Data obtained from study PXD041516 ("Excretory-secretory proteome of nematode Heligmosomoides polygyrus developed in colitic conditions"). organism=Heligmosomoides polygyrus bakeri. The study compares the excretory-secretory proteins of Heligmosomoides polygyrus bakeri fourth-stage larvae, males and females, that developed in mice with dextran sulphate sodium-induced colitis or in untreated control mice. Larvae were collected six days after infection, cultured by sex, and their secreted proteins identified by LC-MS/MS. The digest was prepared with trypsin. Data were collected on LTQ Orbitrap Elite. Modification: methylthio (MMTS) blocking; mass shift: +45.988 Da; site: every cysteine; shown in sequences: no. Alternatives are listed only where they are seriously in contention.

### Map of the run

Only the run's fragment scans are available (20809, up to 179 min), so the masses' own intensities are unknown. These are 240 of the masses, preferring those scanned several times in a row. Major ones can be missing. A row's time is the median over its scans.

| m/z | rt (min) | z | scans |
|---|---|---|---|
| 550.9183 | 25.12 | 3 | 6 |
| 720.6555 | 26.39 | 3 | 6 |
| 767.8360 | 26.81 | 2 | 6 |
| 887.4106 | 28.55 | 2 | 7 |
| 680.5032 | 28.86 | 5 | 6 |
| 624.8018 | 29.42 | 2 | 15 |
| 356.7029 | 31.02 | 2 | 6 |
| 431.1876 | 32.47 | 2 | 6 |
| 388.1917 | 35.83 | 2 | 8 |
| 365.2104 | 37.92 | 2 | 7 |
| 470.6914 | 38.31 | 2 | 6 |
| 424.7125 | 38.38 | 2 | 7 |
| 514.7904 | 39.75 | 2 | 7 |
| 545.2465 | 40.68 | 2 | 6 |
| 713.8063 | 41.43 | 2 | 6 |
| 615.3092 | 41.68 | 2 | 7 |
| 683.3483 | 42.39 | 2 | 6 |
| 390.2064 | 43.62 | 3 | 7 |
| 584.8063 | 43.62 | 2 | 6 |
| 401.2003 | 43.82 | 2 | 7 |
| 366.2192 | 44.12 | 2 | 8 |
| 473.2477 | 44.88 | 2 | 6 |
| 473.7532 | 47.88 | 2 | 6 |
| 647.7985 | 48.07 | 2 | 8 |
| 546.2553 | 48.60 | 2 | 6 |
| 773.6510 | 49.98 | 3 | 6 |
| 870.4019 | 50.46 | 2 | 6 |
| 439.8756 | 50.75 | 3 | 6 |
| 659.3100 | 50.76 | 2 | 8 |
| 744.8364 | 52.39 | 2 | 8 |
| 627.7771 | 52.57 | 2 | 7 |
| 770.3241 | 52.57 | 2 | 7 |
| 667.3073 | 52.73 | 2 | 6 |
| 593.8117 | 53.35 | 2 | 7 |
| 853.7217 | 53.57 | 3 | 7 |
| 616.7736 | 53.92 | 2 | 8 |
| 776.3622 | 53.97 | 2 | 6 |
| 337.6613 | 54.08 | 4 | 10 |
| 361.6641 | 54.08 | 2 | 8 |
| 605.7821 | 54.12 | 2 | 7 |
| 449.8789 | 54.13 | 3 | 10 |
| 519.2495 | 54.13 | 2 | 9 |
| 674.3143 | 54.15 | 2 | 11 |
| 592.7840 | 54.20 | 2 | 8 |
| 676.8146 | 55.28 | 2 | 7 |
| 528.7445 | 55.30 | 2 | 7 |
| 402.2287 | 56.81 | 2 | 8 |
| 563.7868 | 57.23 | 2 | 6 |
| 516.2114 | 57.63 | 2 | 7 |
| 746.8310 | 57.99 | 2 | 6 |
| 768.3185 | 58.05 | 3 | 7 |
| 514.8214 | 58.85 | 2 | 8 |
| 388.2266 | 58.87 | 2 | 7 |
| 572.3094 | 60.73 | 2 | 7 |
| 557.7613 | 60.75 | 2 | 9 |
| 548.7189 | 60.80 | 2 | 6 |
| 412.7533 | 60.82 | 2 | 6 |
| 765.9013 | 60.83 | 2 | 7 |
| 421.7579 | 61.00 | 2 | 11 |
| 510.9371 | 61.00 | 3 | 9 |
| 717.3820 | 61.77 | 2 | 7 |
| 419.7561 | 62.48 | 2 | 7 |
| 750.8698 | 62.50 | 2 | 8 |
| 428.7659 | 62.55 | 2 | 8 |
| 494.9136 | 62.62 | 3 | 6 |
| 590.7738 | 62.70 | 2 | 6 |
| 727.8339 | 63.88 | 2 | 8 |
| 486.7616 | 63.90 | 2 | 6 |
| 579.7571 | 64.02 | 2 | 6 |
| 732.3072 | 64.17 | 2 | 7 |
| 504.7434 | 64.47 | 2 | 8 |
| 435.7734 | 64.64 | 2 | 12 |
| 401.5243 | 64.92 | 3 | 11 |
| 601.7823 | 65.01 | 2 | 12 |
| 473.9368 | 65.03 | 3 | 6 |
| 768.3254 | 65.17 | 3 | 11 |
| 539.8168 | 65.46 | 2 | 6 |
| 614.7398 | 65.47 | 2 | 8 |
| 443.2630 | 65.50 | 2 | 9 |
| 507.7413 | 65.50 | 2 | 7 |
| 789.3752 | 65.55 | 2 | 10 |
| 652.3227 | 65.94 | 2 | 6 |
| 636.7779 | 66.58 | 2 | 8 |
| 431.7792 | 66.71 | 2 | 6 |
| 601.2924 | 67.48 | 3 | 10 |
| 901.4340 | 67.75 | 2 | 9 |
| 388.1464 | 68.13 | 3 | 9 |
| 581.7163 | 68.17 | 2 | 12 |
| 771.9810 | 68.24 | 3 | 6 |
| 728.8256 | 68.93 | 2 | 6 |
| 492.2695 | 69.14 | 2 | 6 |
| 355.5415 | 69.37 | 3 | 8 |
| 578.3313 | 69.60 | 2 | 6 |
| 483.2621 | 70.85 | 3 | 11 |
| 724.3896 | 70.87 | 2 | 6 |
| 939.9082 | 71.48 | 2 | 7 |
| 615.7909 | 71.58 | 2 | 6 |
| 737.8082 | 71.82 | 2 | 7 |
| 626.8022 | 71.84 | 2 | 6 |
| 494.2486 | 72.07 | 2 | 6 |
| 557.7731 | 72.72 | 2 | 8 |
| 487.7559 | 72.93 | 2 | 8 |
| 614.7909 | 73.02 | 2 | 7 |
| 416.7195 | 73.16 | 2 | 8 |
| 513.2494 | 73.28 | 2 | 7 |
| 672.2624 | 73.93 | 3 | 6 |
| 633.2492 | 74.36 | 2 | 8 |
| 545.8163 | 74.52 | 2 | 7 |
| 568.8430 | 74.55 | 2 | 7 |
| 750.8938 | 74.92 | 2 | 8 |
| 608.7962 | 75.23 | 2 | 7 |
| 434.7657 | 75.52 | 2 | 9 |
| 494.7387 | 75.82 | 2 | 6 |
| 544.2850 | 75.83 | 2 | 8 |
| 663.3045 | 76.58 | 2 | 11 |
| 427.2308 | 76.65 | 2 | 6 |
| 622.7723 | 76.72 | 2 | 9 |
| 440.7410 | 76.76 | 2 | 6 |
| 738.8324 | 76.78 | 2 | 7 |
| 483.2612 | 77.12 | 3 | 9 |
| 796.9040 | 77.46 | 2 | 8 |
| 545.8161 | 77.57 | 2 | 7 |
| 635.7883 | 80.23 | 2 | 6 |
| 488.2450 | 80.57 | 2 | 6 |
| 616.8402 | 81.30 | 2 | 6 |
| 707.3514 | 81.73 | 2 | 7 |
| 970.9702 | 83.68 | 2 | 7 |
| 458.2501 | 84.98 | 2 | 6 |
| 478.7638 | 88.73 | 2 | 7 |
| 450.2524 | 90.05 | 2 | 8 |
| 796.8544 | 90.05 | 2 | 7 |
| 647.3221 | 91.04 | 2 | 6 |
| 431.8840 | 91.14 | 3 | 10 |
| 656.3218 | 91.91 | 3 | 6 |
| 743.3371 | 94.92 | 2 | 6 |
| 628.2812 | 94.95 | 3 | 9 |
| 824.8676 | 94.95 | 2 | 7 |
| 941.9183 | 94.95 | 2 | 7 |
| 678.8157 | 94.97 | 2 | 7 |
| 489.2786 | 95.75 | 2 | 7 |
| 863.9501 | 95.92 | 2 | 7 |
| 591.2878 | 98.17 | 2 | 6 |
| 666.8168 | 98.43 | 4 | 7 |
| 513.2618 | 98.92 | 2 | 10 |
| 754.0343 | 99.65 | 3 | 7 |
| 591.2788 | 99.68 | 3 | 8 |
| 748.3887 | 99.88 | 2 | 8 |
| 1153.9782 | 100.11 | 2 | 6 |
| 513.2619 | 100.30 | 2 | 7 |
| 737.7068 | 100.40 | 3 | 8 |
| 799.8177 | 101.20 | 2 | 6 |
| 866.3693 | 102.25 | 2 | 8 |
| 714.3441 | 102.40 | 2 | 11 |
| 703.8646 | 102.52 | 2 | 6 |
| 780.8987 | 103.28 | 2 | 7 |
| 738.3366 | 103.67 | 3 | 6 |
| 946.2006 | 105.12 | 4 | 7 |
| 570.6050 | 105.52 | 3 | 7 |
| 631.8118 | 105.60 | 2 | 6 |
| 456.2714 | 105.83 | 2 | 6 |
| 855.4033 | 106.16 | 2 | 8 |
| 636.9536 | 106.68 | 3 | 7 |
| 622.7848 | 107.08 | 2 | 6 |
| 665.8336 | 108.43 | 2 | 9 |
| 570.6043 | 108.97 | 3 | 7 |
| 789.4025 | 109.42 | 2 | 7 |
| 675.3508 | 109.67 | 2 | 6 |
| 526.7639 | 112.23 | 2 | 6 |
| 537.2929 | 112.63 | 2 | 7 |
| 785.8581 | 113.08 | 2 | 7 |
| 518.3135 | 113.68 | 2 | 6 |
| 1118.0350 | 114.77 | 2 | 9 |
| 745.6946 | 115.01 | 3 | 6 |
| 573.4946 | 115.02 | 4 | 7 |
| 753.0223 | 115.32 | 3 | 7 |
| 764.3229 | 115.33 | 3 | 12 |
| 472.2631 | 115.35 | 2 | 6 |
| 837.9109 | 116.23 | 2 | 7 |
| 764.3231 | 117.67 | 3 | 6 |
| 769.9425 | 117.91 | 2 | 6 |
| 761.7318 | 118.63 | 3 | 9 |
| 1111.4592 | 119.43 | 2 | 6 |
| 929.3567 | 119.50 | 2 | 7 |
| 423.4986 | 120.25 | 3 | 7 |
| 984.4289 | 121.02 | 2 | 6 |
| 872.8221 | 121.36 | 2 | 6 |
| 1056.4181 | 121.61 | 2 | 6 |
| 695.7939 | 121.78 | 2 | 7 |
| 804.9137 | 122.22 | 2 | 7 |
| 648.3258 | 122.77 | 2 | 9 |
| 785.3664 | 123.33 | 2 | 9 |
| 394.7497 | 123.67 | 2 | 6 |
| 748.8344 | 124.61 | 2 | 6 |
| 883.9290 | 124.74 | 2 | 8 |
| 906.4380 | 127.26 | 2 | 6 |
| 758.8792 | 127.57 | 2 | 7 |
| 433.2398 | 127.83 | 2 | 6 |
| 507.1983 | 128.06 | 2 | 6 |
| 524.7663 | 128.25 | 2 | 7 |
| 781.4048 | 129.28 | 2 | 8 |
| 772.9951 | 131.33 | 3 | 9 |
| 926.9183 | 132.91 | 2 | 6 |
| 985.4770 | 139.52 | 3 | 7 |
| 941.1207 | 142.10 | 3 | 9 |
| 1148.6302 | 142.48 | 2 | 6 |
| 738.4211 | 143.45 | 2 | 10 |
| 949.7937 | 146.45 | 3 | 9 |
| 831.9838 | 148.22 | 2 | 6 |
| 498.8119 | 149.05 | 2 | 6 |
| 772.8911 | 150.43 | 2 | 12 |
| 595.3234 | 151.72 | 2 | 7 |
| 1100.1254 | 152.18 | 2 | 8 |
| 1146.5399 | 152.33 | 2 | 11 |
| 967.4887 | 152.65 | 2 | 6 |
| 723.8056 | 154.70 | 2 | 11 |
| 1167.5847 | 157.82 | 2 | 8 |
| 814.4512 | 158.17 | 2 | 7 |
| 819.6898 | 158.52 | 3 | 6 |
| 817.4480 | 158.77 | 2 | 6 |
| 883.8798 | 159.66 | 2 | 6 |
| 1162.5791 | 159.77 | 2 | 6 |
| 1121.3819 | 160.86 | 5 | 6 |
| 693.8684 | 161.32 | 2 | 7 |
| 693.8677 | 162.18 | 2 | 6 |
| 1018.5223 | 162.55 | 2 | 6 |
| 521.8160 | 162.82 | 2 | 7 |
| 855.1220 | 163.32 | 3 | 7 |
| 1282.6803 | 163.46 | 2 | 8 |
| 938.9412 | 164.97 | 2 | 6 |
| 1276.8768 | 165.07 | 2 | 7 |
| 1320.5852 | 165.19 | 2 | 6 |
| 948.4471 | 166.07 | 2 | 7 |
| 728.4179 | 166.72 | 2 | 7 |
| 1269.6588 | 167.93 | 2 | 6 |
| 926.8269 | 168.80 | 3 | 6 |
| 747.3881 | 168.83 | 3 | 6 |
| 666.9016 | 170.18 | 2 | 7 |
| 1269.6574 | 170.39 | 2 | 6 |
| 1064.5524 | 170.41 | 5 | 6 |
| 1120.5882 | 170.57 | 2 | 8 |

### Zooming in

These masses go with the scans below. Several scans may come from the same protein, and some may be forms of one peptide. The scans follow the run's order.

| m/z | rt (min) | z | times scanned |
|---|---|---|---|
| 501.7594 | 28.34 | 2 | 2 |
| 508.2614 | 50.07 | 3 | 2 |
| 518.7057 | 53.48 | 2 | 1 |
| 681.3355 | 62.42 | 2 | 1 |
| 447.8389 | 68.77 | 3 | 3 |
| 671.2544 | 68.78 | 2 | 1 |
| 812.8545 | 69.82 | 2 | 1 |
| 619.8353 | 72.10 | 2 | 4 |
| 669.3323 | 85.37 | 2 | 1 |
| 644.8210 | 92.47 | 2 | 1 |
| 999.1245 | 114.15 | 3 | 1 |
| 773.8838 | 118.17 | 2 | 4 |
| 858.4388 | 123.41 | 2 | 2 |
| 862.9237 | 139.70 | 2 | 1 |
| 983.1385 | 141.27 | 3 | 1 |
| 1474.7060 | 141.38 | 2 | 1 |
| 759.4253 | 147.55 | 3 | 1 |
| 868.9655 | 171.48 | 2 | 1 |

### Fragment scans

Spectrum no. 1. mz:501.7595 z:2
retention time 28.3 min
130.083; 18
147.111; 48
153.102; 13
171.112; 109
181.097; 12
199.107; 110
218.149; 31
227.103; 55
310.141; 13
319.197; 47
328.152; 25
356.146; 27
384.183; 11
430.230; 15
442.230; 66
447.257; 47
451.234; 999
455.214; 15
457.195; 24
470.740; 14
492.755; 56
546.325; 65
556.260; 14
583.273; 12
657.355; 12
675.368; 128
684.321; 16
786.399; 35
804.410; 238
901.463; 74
Candidate sequences: {"TPEEVQTAK": "99%"}
Identified fragments:
y1	147.111
y2	218.149
y3	319.197
y4	447.257
y5	546.325
y6	675.368
y7	804.410
y8	901.463
y8(2+)	451.234
b2	199.107
b3	328.152
b4	457.195
b5	556.260
b6	684.321
y4-NH3	430.230
y6-H2O	657.355
y7-H2O	786.399
y8-H2O(2+)	442.230
b2-H2O	181.097
b3-H2O	310.141
a2	171.112
prec-H2O(2+)	492.755
int PE	227.103
int PEE	356.146
int PEEV	455.214
int PEEVQ	583.273

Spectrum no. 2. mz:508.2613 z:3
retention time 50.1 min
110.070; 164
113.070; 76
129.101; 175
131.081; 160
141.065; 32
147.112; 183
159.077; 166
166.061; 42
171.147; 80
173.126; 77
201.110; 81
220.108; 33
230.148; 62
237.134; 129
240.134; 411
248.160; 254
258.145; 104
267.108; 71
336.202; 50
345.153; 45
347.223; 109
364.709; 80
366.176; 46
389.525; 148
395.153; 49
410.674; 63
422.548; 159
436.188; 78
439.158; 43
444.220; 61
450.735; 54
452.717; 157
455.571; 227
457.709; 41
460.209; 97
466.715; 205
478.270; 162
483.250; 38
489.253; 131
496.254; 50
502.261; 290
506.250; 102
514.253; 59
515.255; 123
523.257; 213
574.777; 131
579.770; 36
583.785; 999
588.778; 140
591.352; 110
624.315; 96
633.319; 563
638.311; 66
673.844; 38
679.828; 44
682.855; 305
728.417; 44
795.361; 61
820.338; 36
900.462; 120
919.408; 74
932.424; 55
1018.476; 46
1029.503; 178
Candidate sequences: {"GTVVHEGDHLMVTK": "99%"}
Identified fragments:
y1	147.112
y2	248.160
y4	478.270
y5	591.352
y6	728.417
y6(2+)	364.709
y8	900.462
y8(2+)	450.735
y9	1029.503
y9(2+)	515.255
y10(2+)	583.785
y11(2+)	633.319
y11(3+)	422.548
y12(2+)	682.855
y12(3+)	455.571
y13(3+)	489.253
b2	159.077
b3	258.145
b8	795.361
b9	932.424
b9(2+)	466.715
b10(2+)	523.257
b11(2+)	588.778
b12(2+)	638.311
y1-H2O	129.101
y9-H2O(2+)	506.250
y10-H2O(2+)	574.777
y11-H2O(2+)	624.315
y12-H2O(2+)	673.844
b2-H2O	141.065
b3-H2O	240.134
b9-H2O(2+)	457.709
b10-H2O(2+)	514.253
b11-H2O(2+)	579.770
b13-H2O(2+)	679.828
a2	131.081
a3	230.148
prec-H2O(3+)	502.261
int VH	237.134
int HE	267.108
int VVH	336.202
int VHE	366.176
int HEGD	439.158
imm. H	110.070

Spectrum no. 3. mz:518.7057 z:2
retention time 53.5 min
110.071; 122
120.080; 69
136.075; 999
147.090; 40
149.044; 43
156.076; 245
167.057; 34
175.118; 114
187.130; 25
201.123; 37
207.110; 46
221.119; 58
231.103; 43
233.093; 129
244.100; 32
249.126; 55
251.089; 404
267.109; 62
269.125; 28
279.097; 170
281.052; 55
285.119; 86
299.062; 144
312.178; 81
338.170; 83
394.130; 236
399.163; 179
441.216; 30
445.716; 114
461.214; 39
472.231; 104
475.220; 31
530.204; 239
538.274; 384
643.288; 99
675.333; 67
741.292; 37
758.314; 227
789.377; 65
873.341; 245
Candidate sequences: {"YDDLMNEH": "99%"}
Identified fragments:
y1	156.076
y2	285.119
y3	399.163
y4	530.204
y5	643.288
y6	758.314
y7	873.341
b2	279.097
y2-H2O	267.109
y6-NH3	741.292
imm. H	110.071
imm. Y	136.075

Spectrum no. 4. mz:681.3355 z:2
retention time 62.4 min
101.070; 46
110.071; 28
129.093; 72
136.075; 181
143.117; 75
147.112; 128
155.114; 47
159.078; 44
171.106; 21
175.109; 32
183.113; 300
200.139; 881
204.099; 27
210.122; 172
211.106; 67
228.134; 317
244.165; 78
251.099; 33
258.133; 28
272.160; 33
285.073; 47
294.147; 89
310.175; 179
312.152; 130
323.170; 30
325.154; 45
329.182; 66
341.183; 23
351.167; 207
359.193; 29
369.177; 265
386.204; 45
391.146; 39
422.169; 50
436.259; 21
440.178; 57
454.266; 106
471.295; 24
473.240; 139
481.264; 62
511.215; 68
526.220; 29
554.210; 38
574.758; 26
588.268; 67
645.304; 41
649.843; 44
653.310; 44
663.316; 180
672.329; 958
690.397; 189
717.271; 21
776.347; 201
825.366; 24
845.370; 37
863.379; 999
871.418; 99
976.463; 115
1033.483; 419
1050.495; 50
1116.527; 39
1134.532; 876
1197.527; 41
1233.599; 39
Candidate sequences: {"QVTGISSTDYYK": "99%"}
Identified fragments:
y1	147.112
y2	310.175
y3	473.240
y4	588.268
y6	776.347
y7	863.379
y8	976.463
y9	1033.483
y10	1134.532
y11	1233.599
b2	228.134
b3	329.182
b4	386.204
y7-H2O	845.370
y10-H2O	1116.527
b2-H2O	210.122
b2-NH3	211.106
b3-NH3	312.152
b4-NH3	369.177
b9-H2O	871.418
a1	101.070
a2	200.139
prec-H2O(2+)	672.329
int TG	159.078
int TGI	272.160
int TGIS	359.193
int SSTD	391.146
imm. Y	136.075

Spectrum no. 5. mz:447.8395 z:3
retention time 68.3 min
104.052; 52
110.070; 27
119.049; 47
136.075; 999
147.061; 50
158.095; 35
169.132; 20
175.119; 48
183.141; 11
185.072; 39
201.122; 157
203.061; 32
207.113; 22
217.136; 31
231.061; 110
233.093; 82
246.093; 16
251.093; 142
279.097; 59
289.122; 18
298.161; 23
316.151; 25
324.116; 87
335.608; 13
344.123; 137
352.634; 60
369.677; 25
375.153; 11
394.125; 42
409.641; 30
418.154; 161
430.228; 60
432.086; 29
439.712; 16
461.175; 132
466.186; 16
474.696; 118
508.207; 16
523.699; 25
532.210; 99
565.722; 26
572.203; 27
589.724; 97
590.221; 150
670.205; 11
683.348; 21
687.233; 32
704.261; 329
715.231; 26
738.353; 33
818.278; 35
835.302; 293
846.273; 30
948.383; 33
Against scan 3, the neutral mass is about 305.10 Da heavier. Shared peaks include that scan's b2. Shifted by that mass: scan 3's y1 to 461.175 (y3 here), y2 to 590.221 (y4 here), y3 to 704.261 (y5 here), y4 to 835.302 (y6 here), y5 to 948.383 (y7 here).
Candidate sequences: {"YDDLMNEHCR": "99%"}
Identified fragments:
y1	175.119
y2	324.116
y3	461.175
y4	590.221
y5	704.261
y5(2+)	352.634
y6	835.302
y6(2+)	418.154
y7	948.383
y7(2+)	474.696
y8(2+)	532.210
y9(2+)	589.724
b2	279.097
b3	394.125
y4-H2O	572.203
y5-NH3	687.233
y5-NH3(2+)	344.123
y6-NH3	818.278
y6-NH3(2+)	409.641
y7-NH3(2+)	466.186
y8-NH3(2+)	523.699
int DD	231.061
int MN	246.093
imm. M	104.052
imm. H	110.070
imm. Y	136.075

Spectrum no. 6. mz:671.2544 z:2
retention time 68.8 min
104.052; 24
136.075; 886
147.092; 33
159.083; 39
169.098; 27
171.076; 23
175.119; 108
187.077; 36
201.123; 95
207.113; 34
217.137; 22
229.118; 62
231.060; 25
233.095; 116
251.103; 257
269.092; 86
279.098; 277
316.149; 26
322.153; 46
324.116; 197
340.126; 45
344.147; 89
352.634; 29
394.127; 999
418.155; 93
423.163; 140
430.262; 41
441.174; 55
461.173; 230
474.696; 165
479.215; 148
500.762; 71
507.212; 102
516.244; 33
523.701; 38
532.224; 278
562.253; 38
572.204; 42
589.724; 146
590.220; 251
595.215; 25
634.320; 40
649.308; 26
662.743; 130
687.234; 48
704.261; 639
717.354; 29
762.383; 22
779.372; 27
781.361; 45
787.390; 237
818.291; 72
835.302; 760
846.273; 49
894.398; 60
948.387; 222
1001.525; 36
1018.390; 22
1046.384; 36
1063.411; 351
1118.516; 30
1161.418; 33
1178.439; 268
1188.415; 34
Same neutral mass as scan 5, at another charge and at about the same time. The peaks in common include that scan's y4, y5, y5(2+), y6, y6(2+), y7, y7(2+) and y9(2+).
Candidate sequences: {"YDDLMNEHCR": "99%"}
Identified fragments:
y1	175.119
y2	324.116
y3	461.173
y4	590.220
y5	704.261
y5(2+)	352.634
y6	835.302
y6(2+)	418.155
y7	948.387
y7(2+)	474.696
y8	1063.411
y9	1178.439
y9(2+)	589.724
b2	279.098
b3	394.127
b4	507.212
b8	1018.390
y4-H2O	572.204
y5-NH3	687.234
y8-NH3	1046.384
y8-NH3(2+)	523.701
y9-NH3	1161.418
a2	251.103
a4	479.215
prec-NH3(2+)	662.743
int DL-CO	201.123
int DL	229.118
int DD	231.060
int DDL	344.147
imm. M	104.052
imm. Y	136.075

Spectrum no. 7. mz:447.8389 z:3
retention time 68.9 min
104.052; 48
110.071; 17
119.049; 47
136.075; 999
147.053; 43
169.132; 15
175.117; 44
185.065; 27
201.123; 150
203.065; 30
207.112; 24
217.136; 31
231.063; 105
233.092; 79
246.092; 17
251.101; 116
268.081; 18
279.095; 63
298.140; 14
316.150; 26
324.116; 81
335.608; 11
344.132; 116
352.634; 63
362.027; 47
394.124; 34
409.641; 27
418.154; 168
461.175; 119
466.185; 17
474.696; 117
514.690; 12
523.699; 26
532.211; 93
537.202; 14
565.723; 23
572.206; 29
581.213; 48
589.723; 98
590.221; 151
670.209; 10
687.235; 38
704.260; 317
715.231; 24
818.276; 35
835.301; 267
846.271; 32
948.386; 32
Same neutral mass as scan 6, in a different charge state and at about the same time. Recurring here: scan 6's y4, y5, y5(2+), y6, y6(2+), y7, y7(2+) and y9(2+).
Candidate sequences: {"YDDLMNEHCR": "99%"}
Identified fragments:
y1	175.117
y2	324.116
y3	461.175
y4	590.221
y5	704.260
y5(2+)	352.634
y6	835.301
y6(2+)	418.154
y7	948.386
y7(2+)	474.696
y8(2+)	532.211
y9(2+)	589.723
b2	279.095
b3	394.124
y4-H2O	572.206
y5-NH3	687.235
y6-NH3	818.276
y6-NH3(2+)	409.641
y7-NH3(2+)	466.185
y8-NH3(2+)	523.699
y9-NH3(2+)	581.213
a2	251.101
int DD-CO	203.065
int DD	231.063
int MN	246.092
imm. M	104.052
imm. H	110.071
imm. Y	136.075

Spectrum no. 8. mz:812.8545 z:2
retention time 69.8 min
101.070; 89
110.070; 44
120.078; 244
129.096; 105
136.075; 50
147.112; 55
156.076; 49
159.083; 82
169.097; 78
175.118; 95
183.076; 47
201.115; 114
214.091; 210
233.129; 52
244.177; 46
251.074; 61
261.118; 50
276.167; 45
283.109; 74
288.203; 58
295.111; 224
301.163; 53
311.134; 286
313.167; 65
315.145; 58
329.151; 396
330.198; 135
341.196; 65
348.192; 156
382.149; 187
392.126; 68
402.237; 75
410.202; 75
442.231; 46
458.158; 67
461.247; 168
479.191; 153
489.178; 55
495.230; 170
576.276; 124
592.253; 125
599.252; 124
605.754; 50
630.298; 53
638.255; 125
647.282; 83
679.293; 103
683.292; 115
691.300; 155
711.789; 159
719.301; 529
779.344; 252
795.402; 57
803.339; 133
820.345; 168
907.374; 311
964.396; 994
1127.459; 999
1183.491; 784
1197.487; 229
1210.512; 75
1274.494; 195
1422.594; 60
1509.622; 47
Candidate sequences: {"ISFM(ox)YGSEDDGQTR with an M+3 precursor": "90%"}
Identified fragments:
y1	175.118
y2	276.167
y4	461.247
y5	576.276
y6	691.300
y7	820.345
y8	907.374
y9	964.396
y10	1127.459
y11	1274.494
b3	348.192
b4	495.230
prec-CH4SO(2+)	779.344
imm. Q	101.070
imm. Y	136.075

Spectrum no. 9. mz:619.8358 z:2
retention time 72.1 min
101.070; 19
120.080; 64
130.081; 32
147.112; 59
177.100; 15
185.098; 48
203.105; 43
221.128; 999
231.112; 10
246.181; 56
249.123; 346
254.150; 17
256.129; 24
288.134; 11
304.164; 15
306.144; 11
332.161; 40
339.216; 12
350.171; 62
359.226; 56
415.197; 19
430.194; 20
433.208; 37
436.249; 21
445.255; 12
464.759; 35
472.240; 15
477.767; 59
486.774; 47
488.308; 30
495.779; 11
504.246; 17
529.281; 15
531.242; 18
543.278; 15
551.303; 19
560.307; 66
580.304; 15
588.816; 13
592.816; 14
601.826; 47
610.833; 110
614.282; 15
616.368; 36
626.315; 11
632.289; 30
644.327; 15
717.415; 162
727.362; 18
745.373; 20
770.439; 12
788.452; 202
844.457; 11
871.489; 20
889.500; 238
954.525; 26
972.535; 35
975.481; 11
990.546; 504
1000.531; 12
Candidate sequences: {"TFTTATQEIVK": "99%"}
Identified fragments:
y1	147.112
y2	246.181
y4	488.308
y5	616.368
y6	717.415
y7	788.452
y8	889.500
y8(2+)	445.255
y9	990.546
y9(2+)	495.779
b2	249.123
b3	350.171
y7-H2O	770.439
y8-H2O	871.489
y8-H2O(2+)	436.249
y9-H2O	972.535
y9-H2O(2+)	486.774
y10-H2O(2+)	560.307
b2-H2O	231.112
b3-H2O	332.161
b4-H2O	433.208
b5-H2O	504.246
b9-H2O	975.481
a2	221.128
prec-H2O(2+)	610.833
int TT	203.105
int ATQE	430.194
int TQEI	472.240
imm. Q	101.070
imm. F	120.080

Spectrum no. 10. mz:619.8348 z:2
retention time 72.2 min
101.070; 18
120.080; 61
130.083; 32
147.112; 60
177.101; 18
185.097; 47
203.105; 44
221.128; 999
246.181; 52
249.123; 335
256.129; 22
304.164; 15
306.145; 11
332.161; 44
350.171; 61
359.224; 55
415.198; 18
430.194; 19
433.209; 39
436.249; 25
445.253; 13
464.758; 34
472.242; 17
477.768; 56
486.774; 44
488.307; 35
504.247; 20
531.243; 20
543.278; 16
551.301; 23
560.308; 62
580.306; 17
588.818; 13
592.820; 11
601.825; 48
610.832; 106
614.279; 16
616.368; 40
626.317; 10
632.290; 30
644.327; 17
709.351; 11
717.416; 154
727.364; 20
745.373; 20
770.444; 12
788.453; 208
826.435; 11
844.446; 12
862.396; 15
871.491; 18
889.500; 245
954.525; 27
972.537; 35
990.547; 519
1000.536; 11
Same precursor as scan 9 and at about the same time. Shared peaks include scan 9's y2, y4, y5, y6, y7, y8, y8(2+) and y9.
Candidate sequences: {"TFTTATQEIVK": "99%"}
Identified fragments:
y1	147.112
y2	246.181
y4	488.307
y5	616.368
y6	717.416
y7	788.453
y8	889.500
y8(2+)	445.253
y9	990.547
b2	249.123
b3	350.171
y7-H2O	770.444
y8-H2O	871.491
y8-H2O(2+)	436.249
y9-H2O	972.537
y9-H2O(2+)	486.774
y10-H2O(2+)	560.308
b3-H2O	332.161
b4-H2O	433.209
b5-H2O	504.247
b8-H2O	862.396
a2	221.128
prec-H2O(2+)	610.832
int ATQE	430.194
int TQEI	472.242
imm. Q	101.070
imm. F	120.080

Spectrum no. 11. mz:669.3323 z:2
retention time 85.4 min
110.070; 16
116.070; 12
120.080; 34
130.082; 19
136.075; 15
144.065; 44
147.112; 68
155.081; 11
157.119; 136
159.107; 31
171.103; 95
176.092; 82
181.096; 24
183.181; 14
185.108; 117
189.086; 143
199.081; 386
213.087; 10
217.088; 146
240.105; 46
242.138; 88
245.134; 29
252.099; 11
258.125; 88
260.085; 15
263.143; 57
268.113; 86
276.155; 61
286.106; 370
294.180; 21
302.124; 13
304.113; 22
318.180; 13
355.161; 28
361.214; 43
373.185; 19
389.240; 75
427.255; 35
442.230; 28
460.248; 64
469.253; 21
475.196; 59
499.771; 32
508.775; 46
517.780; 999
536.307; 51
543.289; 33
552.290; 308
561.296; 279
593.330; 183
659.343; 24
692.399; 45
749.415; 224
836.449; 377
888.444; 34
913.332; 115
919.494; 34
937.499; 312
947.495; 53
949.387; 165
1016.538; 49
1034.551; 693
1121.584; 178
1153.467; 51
Candidate sequences: {"DTSPTSGVGFLEK": "99%"}
Identified fragments:
y1	147.112
y2	276.155
y3	389.240
y4	536.307
y5	593.330
y6	692.399
y7	749.415
y8	836.449
y9	937.499
y9(2+)	469.253
y10	1034.551
y10(2+)	517.780
y11	1121.584
y11(2+)	561.296
b3	304.113
y9-H2O	919.494
y9-H2O(2+)	460.248
y10-H2O	1016.538
y10-H2O(2+)	508.775
y11-H2O(2+)	552.290
b3-H2O	286.106
a2	189.086
int GFL	318.180
int PTSGV	442.230
imm. F	120.080

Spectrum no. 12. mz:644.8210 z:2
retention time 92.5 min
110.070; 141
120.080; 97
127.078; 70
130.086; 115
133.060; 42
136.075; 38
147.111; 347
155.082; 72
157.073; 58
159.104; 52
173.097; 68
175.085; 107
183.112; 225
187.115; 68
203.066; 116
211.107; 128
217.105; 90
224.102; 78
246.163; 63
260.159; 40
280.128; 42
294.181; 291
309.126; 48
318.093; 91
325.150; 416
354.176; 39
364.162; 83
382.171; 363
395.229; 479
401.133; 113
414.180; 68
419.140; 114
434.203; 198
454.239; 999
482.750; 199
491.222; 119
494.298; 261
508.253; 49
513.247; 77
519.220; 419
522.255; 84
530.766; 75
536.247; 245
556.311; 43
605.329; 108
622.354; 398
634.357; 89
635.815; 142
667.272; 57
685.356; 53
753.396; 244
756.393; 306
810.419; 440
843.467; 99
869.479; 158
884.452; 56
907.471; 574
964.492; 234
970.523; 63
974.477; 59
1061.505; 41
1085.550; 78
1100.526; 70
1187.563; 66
Candidate sequences: {"(pyro)-QVNGPGMQVTFK": "99%"}
Identified fragments:
y1	147.111
y2	294.181
y3	395.229
y4	494.298
y5	622.354
y6	753.396
y7	810.419
y8	907.471
y8(2+)	454.239
y9	964.492
y9(2+)	482.750
b2	211.107
b3	325.150
b4	382.171
b6	536.247
y1-NH3	130.086
y5-NH3	605.329
y10-NH3	1061.505
y10-H2O(2+)	530.766
b4-H2O	364.162
b6-NH3	519.220
a2	183.112
a4	354.176
a6	508.253
prec-H2O(2+)	635.815
int GP	155.082
int PGMQ	414.180
int PGMQV	513.247
imm. F	120.080

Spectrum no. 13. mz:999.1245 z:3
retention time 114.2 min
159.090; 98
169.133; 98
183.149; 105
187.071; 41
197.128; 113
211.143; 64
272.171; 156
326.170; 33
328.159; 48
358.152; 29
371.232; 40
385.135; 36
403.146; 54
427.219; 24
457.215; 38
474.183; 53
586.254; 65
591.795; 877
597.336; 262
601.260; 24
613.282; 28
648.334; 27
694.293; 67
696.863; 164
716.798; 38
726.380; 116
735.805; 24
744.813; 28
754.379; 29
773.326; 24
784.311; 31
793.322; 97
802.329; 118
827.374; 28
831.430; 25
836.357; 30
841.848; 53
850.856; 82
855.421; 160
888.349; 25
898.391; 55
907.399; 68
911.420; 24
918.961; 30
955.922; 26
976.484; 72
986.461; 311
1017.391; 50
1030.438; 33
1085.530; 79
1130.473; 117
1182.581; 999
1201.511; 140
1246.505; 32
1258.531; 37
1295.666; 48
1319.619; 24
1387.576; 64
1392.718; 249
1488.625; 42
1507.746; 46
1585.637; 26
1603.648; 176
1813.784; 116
Candidate sequences: {"GNWGDDKDELAGETDPLPVMEEPEVPR": "99%"}
Identified fragments:
y2	272.171
y5	597.336
y6	726.380
y7	855.421
y8	986.461
y9	1085.530
y10	1182.581
y10(2+)	591.795
y11	1295.666
y11(2+)	648.334
y12	1392.718
y12(2+)	696.863
y13	1507.746
y13(2+)	754.379
y24(2+)	1319.619
b3	358.152
b7	773.326
b8	888.349
b9	1017.391
b10	1130.473
b11	1201.511
b11(2+)	601.260
b12	1258.531
b13	1387.576
b13(2+)	694.293
b14	1488.625
b14(2+)	744.813
b15	1603.648
b15(2+)	802.329
b16(2+)	850.856
b17	1813.784
b17(2+)	907.399
b18(2+)	955.922
b14-H2O(2+)	735.805
b15-H2O	1585.637
b15-H2O(2+)	793.322
b16-H2O(2+)	841.848
b17-H2O(2+)	898.391
int PV-CO	169.133
int PL-CO	183.149
int GE	187.071
int PV	197.128
int PL	211.143
int DPL	326.170
int GETD	403.146
int TDPL	427.219
int PVME	457.215
int DDKD	474.183
int PVMEE	586.254
imm. W	159.090

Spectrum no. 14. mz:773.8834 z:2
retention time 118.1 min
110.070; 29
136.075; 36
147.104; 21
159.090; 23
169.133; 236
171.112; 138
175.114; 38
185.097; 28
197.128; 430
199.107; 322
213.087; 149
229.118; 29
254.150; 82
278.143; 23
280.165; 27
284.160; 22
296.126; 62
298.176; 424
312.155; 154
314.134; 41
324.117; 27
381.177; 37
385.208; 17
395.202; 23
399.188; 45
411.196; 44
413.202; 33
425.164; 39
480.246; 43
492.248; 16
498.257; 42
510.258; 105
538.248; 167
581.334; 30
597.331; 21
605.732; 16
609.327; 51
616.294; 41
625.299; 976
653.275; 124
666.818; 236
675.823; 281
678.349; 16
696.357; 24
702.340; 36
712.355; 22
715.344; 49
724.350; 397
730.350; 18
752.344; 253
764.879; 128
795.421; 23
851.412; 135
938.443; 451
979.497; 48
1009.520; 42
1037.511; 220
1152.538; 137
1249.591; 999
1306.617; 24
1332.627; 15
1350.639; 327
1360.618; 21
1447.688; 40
Candidate sequences: {"VPTPDVSVVDLTCR": "99%"}
Identified fragments:
y2	324.117
y3	425.164
y4	538.248
y5	653.275
y6	752.344
y7	851.412
y8	938.443
y9	1037.511
y10	1152.538
y11	1249.591
y11(2+)	625.299
y12	1350.639
y12(2+)	675.823
y13	1447.688
y13(2+)	724.350
b2	197.128
b3	298.176
b5	510.258
b6	609.327
b7	696.357
b8	795.421
b10	1009.520
y11-H2O(2+)	616.294
y12-H2O	1332.627
y12-H2O(2+)	666.818
y13-H2O(2+)	715.344
b3-H2O	280.165
b5-H2O	492.248
b7-H2O	678.349
a2	169.133
a6	581.334
prec-H2O(2+)	764.879
int PT-CO	171.112
int PT	199.107
int PD	213.087
int DL	229.118
int TPD-H2O	296.126
int PDV	312.155
int TPD	314.134
int PDVS	399.188
int TPDV	413.202
int PDVSV	498.257

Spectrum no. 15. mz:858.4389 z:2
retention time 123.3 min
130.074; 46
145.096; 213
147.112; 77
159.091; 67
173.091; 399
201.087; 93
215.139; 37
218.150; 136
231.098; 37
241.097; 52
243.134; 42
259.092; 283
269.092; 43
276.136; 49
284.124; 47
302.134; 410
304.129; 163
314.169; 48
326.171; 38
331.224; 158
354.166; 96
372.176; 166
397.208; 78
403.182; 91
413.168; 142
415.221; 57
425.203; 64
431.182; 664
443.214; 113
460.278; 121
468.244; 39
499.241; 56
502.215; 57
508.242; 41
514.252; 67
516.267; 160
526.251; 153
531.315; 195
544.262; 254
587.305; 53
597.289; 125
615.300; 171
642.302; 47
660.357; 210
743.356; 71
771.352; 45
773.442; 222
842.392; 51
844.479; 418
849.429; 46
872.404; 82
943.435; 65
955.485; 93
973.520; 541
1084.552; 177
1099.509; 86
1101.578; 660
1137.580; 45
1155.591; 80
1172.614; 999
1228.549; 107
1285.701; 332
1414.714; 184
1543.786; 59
Candidate sequences: {"TAEELAQEALEAELAK": "99%"}
Identified fragments:
y1	147.112
y2	218.150
y4	460.278
y5	531.315
y6	660.357
y7	773.442
y8	844.479
y9	973.520
y10	1101.578
y11	1172.614
y12	1285.701
y14	1543.786
b2	173.091
b3	302.134
b4	431.182
b5	544.262
b6	615.300
b7	743.356
b8	872.404
b9	943.435
y10-NH3	1084.552
y11-NH3	1155.591
b3-H2O	284.124
b4-H2O	413.168
b5-H2O	526.251
b6-H2O	597.289
a2	145.096
a4	403.182
a5	516.267
a6	587.305
prec-H2O(2+)	849.429
int AE	201.087
int EL-CO	215.139
int EE-CO	231.098
int EL	243.134
int EE	259.092
int ELA	314.169
int EEL-H2O	354.166
int EEL	372.176
int AEEL	443.214

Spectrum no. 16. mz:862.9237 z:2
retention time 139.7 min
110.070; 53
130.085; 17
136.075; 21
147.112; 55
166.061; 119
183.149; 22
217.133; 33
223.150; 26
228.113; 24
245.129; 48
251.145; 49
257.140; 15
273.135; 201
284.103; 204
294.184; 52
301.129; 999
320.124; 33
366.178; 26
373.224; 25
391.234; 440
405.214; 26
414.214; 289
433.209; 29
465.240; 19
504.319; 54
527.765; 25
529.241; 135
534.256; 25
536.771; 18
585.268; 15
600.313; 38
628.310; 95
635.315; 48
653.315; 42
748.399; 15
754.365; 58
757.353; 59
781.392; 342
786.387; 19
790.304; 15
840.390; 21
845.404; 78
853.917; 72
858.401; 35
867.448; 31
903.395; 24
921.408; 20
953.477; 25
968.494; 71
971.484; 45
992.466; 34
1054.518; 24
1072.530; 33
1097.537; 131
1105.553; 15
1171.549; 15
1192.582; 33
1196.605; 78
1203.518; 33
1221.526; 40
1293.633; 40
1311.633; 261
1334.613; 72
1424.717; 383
Candidate sequences: {"YHLDVETLTCLPFK": "99%"}
Identified fragments:
y1	147.112
y2	294.184
y3	391.234
y4	504.319
y5	653.315
y6	754.365
y7	867.448
y8	968.494
y9	1097.537
y10	1196.605
y11	1311.633
y12	1424.717
y13(2+)	781.392
b2	301.129
b3	414.214
b4	529.241
b5	628.310
b6	757.353
b7	858.401
b8	971.484
b9	1072.530
b9(2+)	536.771
b10	1221.526
b11	1334.613
y1-NH3	130.085
y3-H2O	373.224
y11-H2O	1293.633
b7-H2O	840.390
b8-H2O	953.477
b9-H2O	1054.518
b9-H2O(2+)	527.765
b10-H2O	1203.518
a2	273.135
a5	600.313
prec-H2O(2+)	853.917
int PF-CO	217.133
int PF	245.129
int HLD	366.178
imm. H	110.070
imm. Y	136.075

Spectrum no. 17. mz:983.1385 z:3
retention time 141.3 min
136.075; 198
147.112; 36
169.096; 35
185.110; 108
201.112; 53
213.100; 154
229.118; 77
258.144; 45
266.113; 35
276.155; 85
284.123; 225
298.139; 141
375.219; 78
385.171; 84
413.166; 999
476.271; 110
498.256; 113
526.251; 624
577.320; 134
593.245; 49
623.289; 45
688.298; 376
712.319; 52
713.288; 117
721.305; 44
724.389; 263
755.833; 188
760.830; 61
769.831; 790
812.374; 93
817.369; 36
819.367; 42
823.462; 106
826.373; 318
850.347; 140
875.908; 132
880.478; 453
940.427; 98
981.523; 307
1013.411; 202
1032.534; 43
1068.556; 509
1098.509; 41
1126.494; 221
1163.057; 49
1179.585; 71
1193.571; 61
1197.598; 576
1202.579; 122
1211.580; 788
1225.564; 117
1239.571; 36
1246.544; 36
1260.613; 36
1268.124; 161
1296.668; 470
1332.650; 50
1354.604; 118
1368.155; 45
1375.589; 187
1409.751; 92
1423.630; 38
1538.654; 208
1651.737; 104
Candidate sequences: {"DPAEIPWGHDGAEYIVESTGVFTTVEK": "99%"}
Identified fragments:
y1	147.112
y2	276.155
y4	476.271
y5	577.320
y6	724.389
y7	823.462
y8	880.478
y9	981.523
y10	1068.556
y11	1197.598
y12	1296.668
y13	1409.751
y21(2+)	1163.057
y22(2+)	1211.580
y23(2+)	1268.124
y24(2+)	1332.650
y25(2+)	1368.155
b3	284.123
b4	413.166
b5	526.251
b12	1246.544
b13	1375.589
b13(2+)	688.298
b14	1538.654
b14(2+)	769.831
b15	1651.737
b15(2+)	826.373
b16(2+)	875.908
b17(2+)	940.427
y2-H2O	258.144
y11-H2O	1179.585
y22-H2O(2+)	1202.579
b3-H2O	266.113
b14-H2O(2+)	760.830
b15-H2O(2+)	817.369
a4	385.171
a5	498.256
int PA	169.096
int VE	229.118
int PAE	298.139
int PWGHD	593.245
imm. Y	136.075

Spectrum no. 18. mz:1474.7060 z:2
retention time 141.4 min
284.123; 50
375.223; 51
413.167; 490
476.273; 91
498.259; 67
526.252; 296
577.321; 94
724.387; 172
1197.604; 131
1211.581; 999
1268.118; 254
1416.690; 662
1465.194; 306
Candidate sequences: {"DPAEIPWGHDGAEYIVESTGVFTTVEK with an M+1 precursor": "90%"}
Identified fragments:
y3	375.223
y4	476.273
y5	577.321
y6	724.387
y11	1197.604
y22(2+)	1211.581
y23(2+)	1268.118
y26(2+)	1416.690
b3	284.123
b4	413.167
b5	526.252
a5	498.259
prec-H2O(2+)	1465.194

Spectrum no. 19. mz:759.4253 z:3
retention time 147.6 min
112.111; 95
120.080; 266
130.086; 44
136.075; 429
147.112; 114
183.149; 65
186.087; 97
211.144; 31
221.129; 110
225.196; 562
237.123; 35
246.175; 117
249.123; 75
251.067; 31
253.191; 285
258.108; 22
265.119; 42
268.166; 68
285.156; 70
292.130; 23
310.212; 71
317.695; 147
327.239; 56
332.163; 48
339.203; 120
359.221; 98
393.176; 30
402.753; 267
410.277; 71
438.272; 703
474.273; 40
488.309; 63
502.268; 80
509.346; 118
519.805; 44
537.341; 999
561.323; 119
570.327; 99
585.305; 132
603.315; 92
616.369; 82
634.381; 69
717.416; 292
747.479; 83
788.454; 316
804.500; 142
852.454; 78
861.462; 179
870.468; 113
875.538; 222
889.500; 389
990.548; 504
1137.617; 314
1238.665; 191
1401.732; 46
Relative to scan 9, this peptide measures about 1037.60 Da heavier. Shared peaks include that scan's y1, y4, y5, y6, y7, y8 and y9.
Candidate sequences: {"(+26)-LIGQVPIGAYTFTTATQEIVK": "85%"}
Identified fragments:
y1	147.112
y4	488.309
y5	616.369
y6	717.416
y7	788.454
y8	889.500
y9	990.548
y10	1137.617
y11	1238.665
y12	1401.732
y16(2+)	870.468
b2	253.191
b3	310.212
b4	438.272
b5	537.341
b7	747.479
b8	804.500
b9	875.538
y1-NH3	130.086
y16-H2O(2+)	861.462
a1	112.111
a2	225.196
a4	410.277
a5	509.346
int PI-CO	183.149
int GQ	186.087
int PI	211.144
int TF-CO	221.129
int YT-CO	237.123
int TF	249.123
int QE	258.108
int YT	265.119
int PIG	268.166
int GQV	285.156
int GAY	292.130
int PIGA	339.203
int GAYT	393.176
int PIGAY	502.268
int PIGAYT	603.315
imm. F	120.080
imm. Y	136.075

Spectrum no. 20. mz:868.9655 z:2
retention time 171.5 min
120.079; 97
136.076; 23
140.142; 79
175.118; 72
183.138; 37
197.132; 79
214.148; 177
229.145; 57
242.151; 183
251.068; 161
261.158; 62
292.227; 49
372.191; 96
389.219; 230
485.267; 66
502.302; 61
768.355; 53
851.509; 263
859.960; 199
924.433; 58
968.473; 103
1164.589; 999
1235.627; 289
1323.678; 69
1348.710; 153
Candidate sequences: {"QLFLAPVSLFCPSLR": "99%"}
Identified fragments:
y1	175.118
y6	768.355
y8	968.473
y10	1164.589
y11	1235.627
y12	1348.710
b2	242.151
b3	389.219
b4	502.302
b3-NH3	372.191
prec-H2O(2+)	859.960
int LF	261.158
imm. F	120.079

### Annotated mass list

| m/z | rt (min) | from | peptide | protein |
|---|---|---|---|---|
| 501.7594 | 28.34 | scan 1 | TPEEVQTAK | Secreted protein (A0A183FRF5) |
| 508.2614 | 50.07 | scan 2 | GTVVHEGDHLMVTK | Glyceraldehyde-3-phosphate dehydrogenase (A0A3P7XJP6) |
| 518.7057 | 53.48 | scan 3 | YDDLMNEH | ShKT domain-containing protein (A0A3P8D883) |
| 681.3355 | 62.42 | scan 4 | QVTGISSTDYYK | Secreted protein (A0A183FRF5) |
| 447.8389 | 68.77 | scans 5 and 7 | YDDLMNEHCR | ShKT domain-containing protein (A0A3P8D883) |
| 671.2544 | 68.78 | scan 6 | YDDLMNEHCR | ShKT domain-containing protein (A0A3P8D883) |
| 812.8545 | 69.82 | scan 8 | ISFM(ox)YGSEDDGQTR with an M+3 precursor | Secreted protein (A0A183FRF5) |
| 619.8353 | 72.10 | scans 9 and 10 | TFTTATQEIVK | Venom allergen/ancylostoma secreted protein-like 1 isoform 2 (G4XWW4) |
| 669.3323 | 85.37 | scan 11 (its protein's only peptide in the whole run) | DTSPTSGVGFLEK | phosphoglycerate mutase (2,3-diphosphoglycerate-independent) (A0A183G4A8) (rests on one peptide) |
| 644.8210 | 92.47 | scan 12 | (pyro)-QVNGPGMQVTFK | Venom allergen/ancylostoma secreted protein-like 1 isoform 2 (G4XWW4) |
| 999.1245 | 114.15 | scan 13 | GNWGDDKDELAGETDPLPVMEEPEVPR | HABP4_PAI-RBP1 domain-containing protein (A0A183FR14) |
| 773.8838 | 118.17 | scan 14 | VPTPDVSVVDLTCR | Glyceraldehyde-3-phosphate dehydrogenase (A0A3P7XJP6) |
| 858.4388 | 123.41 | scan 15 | TAEELAQEALEAELAK | HABP4_PAI-RBP1 domain-containing protein (A0A183FR14) |
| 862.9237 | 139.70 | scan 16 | YHLDVETLTCLPFK | BPTI/Kunitz inhibitor domain-containing protein (A0A183FRB2) |
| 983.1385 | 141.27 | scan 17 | DPAEIPWGHDGAEYIVESTGVFTTVEK | Glyceraldehyde-3-phosphate dehydrogenase (A0A3P7XJP6) |
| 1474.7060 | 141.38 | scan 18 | DPAEIPWGHDGAEYIVESTGVFTTVEK with an M+1 precursor | Glyceraldehyde-3-phosphate dehydrogenase (A0A3P7XJP6) |
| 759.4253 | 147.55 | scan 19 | (+26)-LIGQVPIGAYTFTTATQEIVK | Venom allergen/ancylostoma secreted protein-like 1 isoform 2 (G4XWW4) |
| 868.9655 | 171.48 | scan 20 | QLFLAPVSLFCPSLR | Sushi domain-containing protein (A0A183G694) |

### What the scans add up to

- Scans 1, 4 and 8: 3 peptides of Secreted protein (HPBE_LOCUS10409, A0A183FRF5). These scans cover residues 29-37 and 88-113 of its 130 residues.
- Scans 2, 14, 17 and 18: 3 peptides of Glyceraldehyde-3-phosphate dehydrogenase (HPBE_LOCUS4042, A0A3P7XJP6). These scans cover residues 58-71, 86-112 and 241-254 of its 341 residues.
- Scans 3, 5, 6 and 7: 2 peptides of ShKT domain-containing protein (HPBE_LOCUS22048, A0A3P8D883). These scans cover residues 76-85 of its 139 residues.
- Scans 9, 10, 12 and 19: 3 peptides of Venom allergen/ancylostoma secreted protein-like 1 isoform 2 (G4XWW4). These scans cover residues 357-377 and 385-396 of its 472 residues.
- Scans 13 and 15: 2 peptides of HABP4_PAI-RBP1 domain-containing protein (A0A183FR14). These scans cover residues 109-135 and 138-153 of its 318 residues.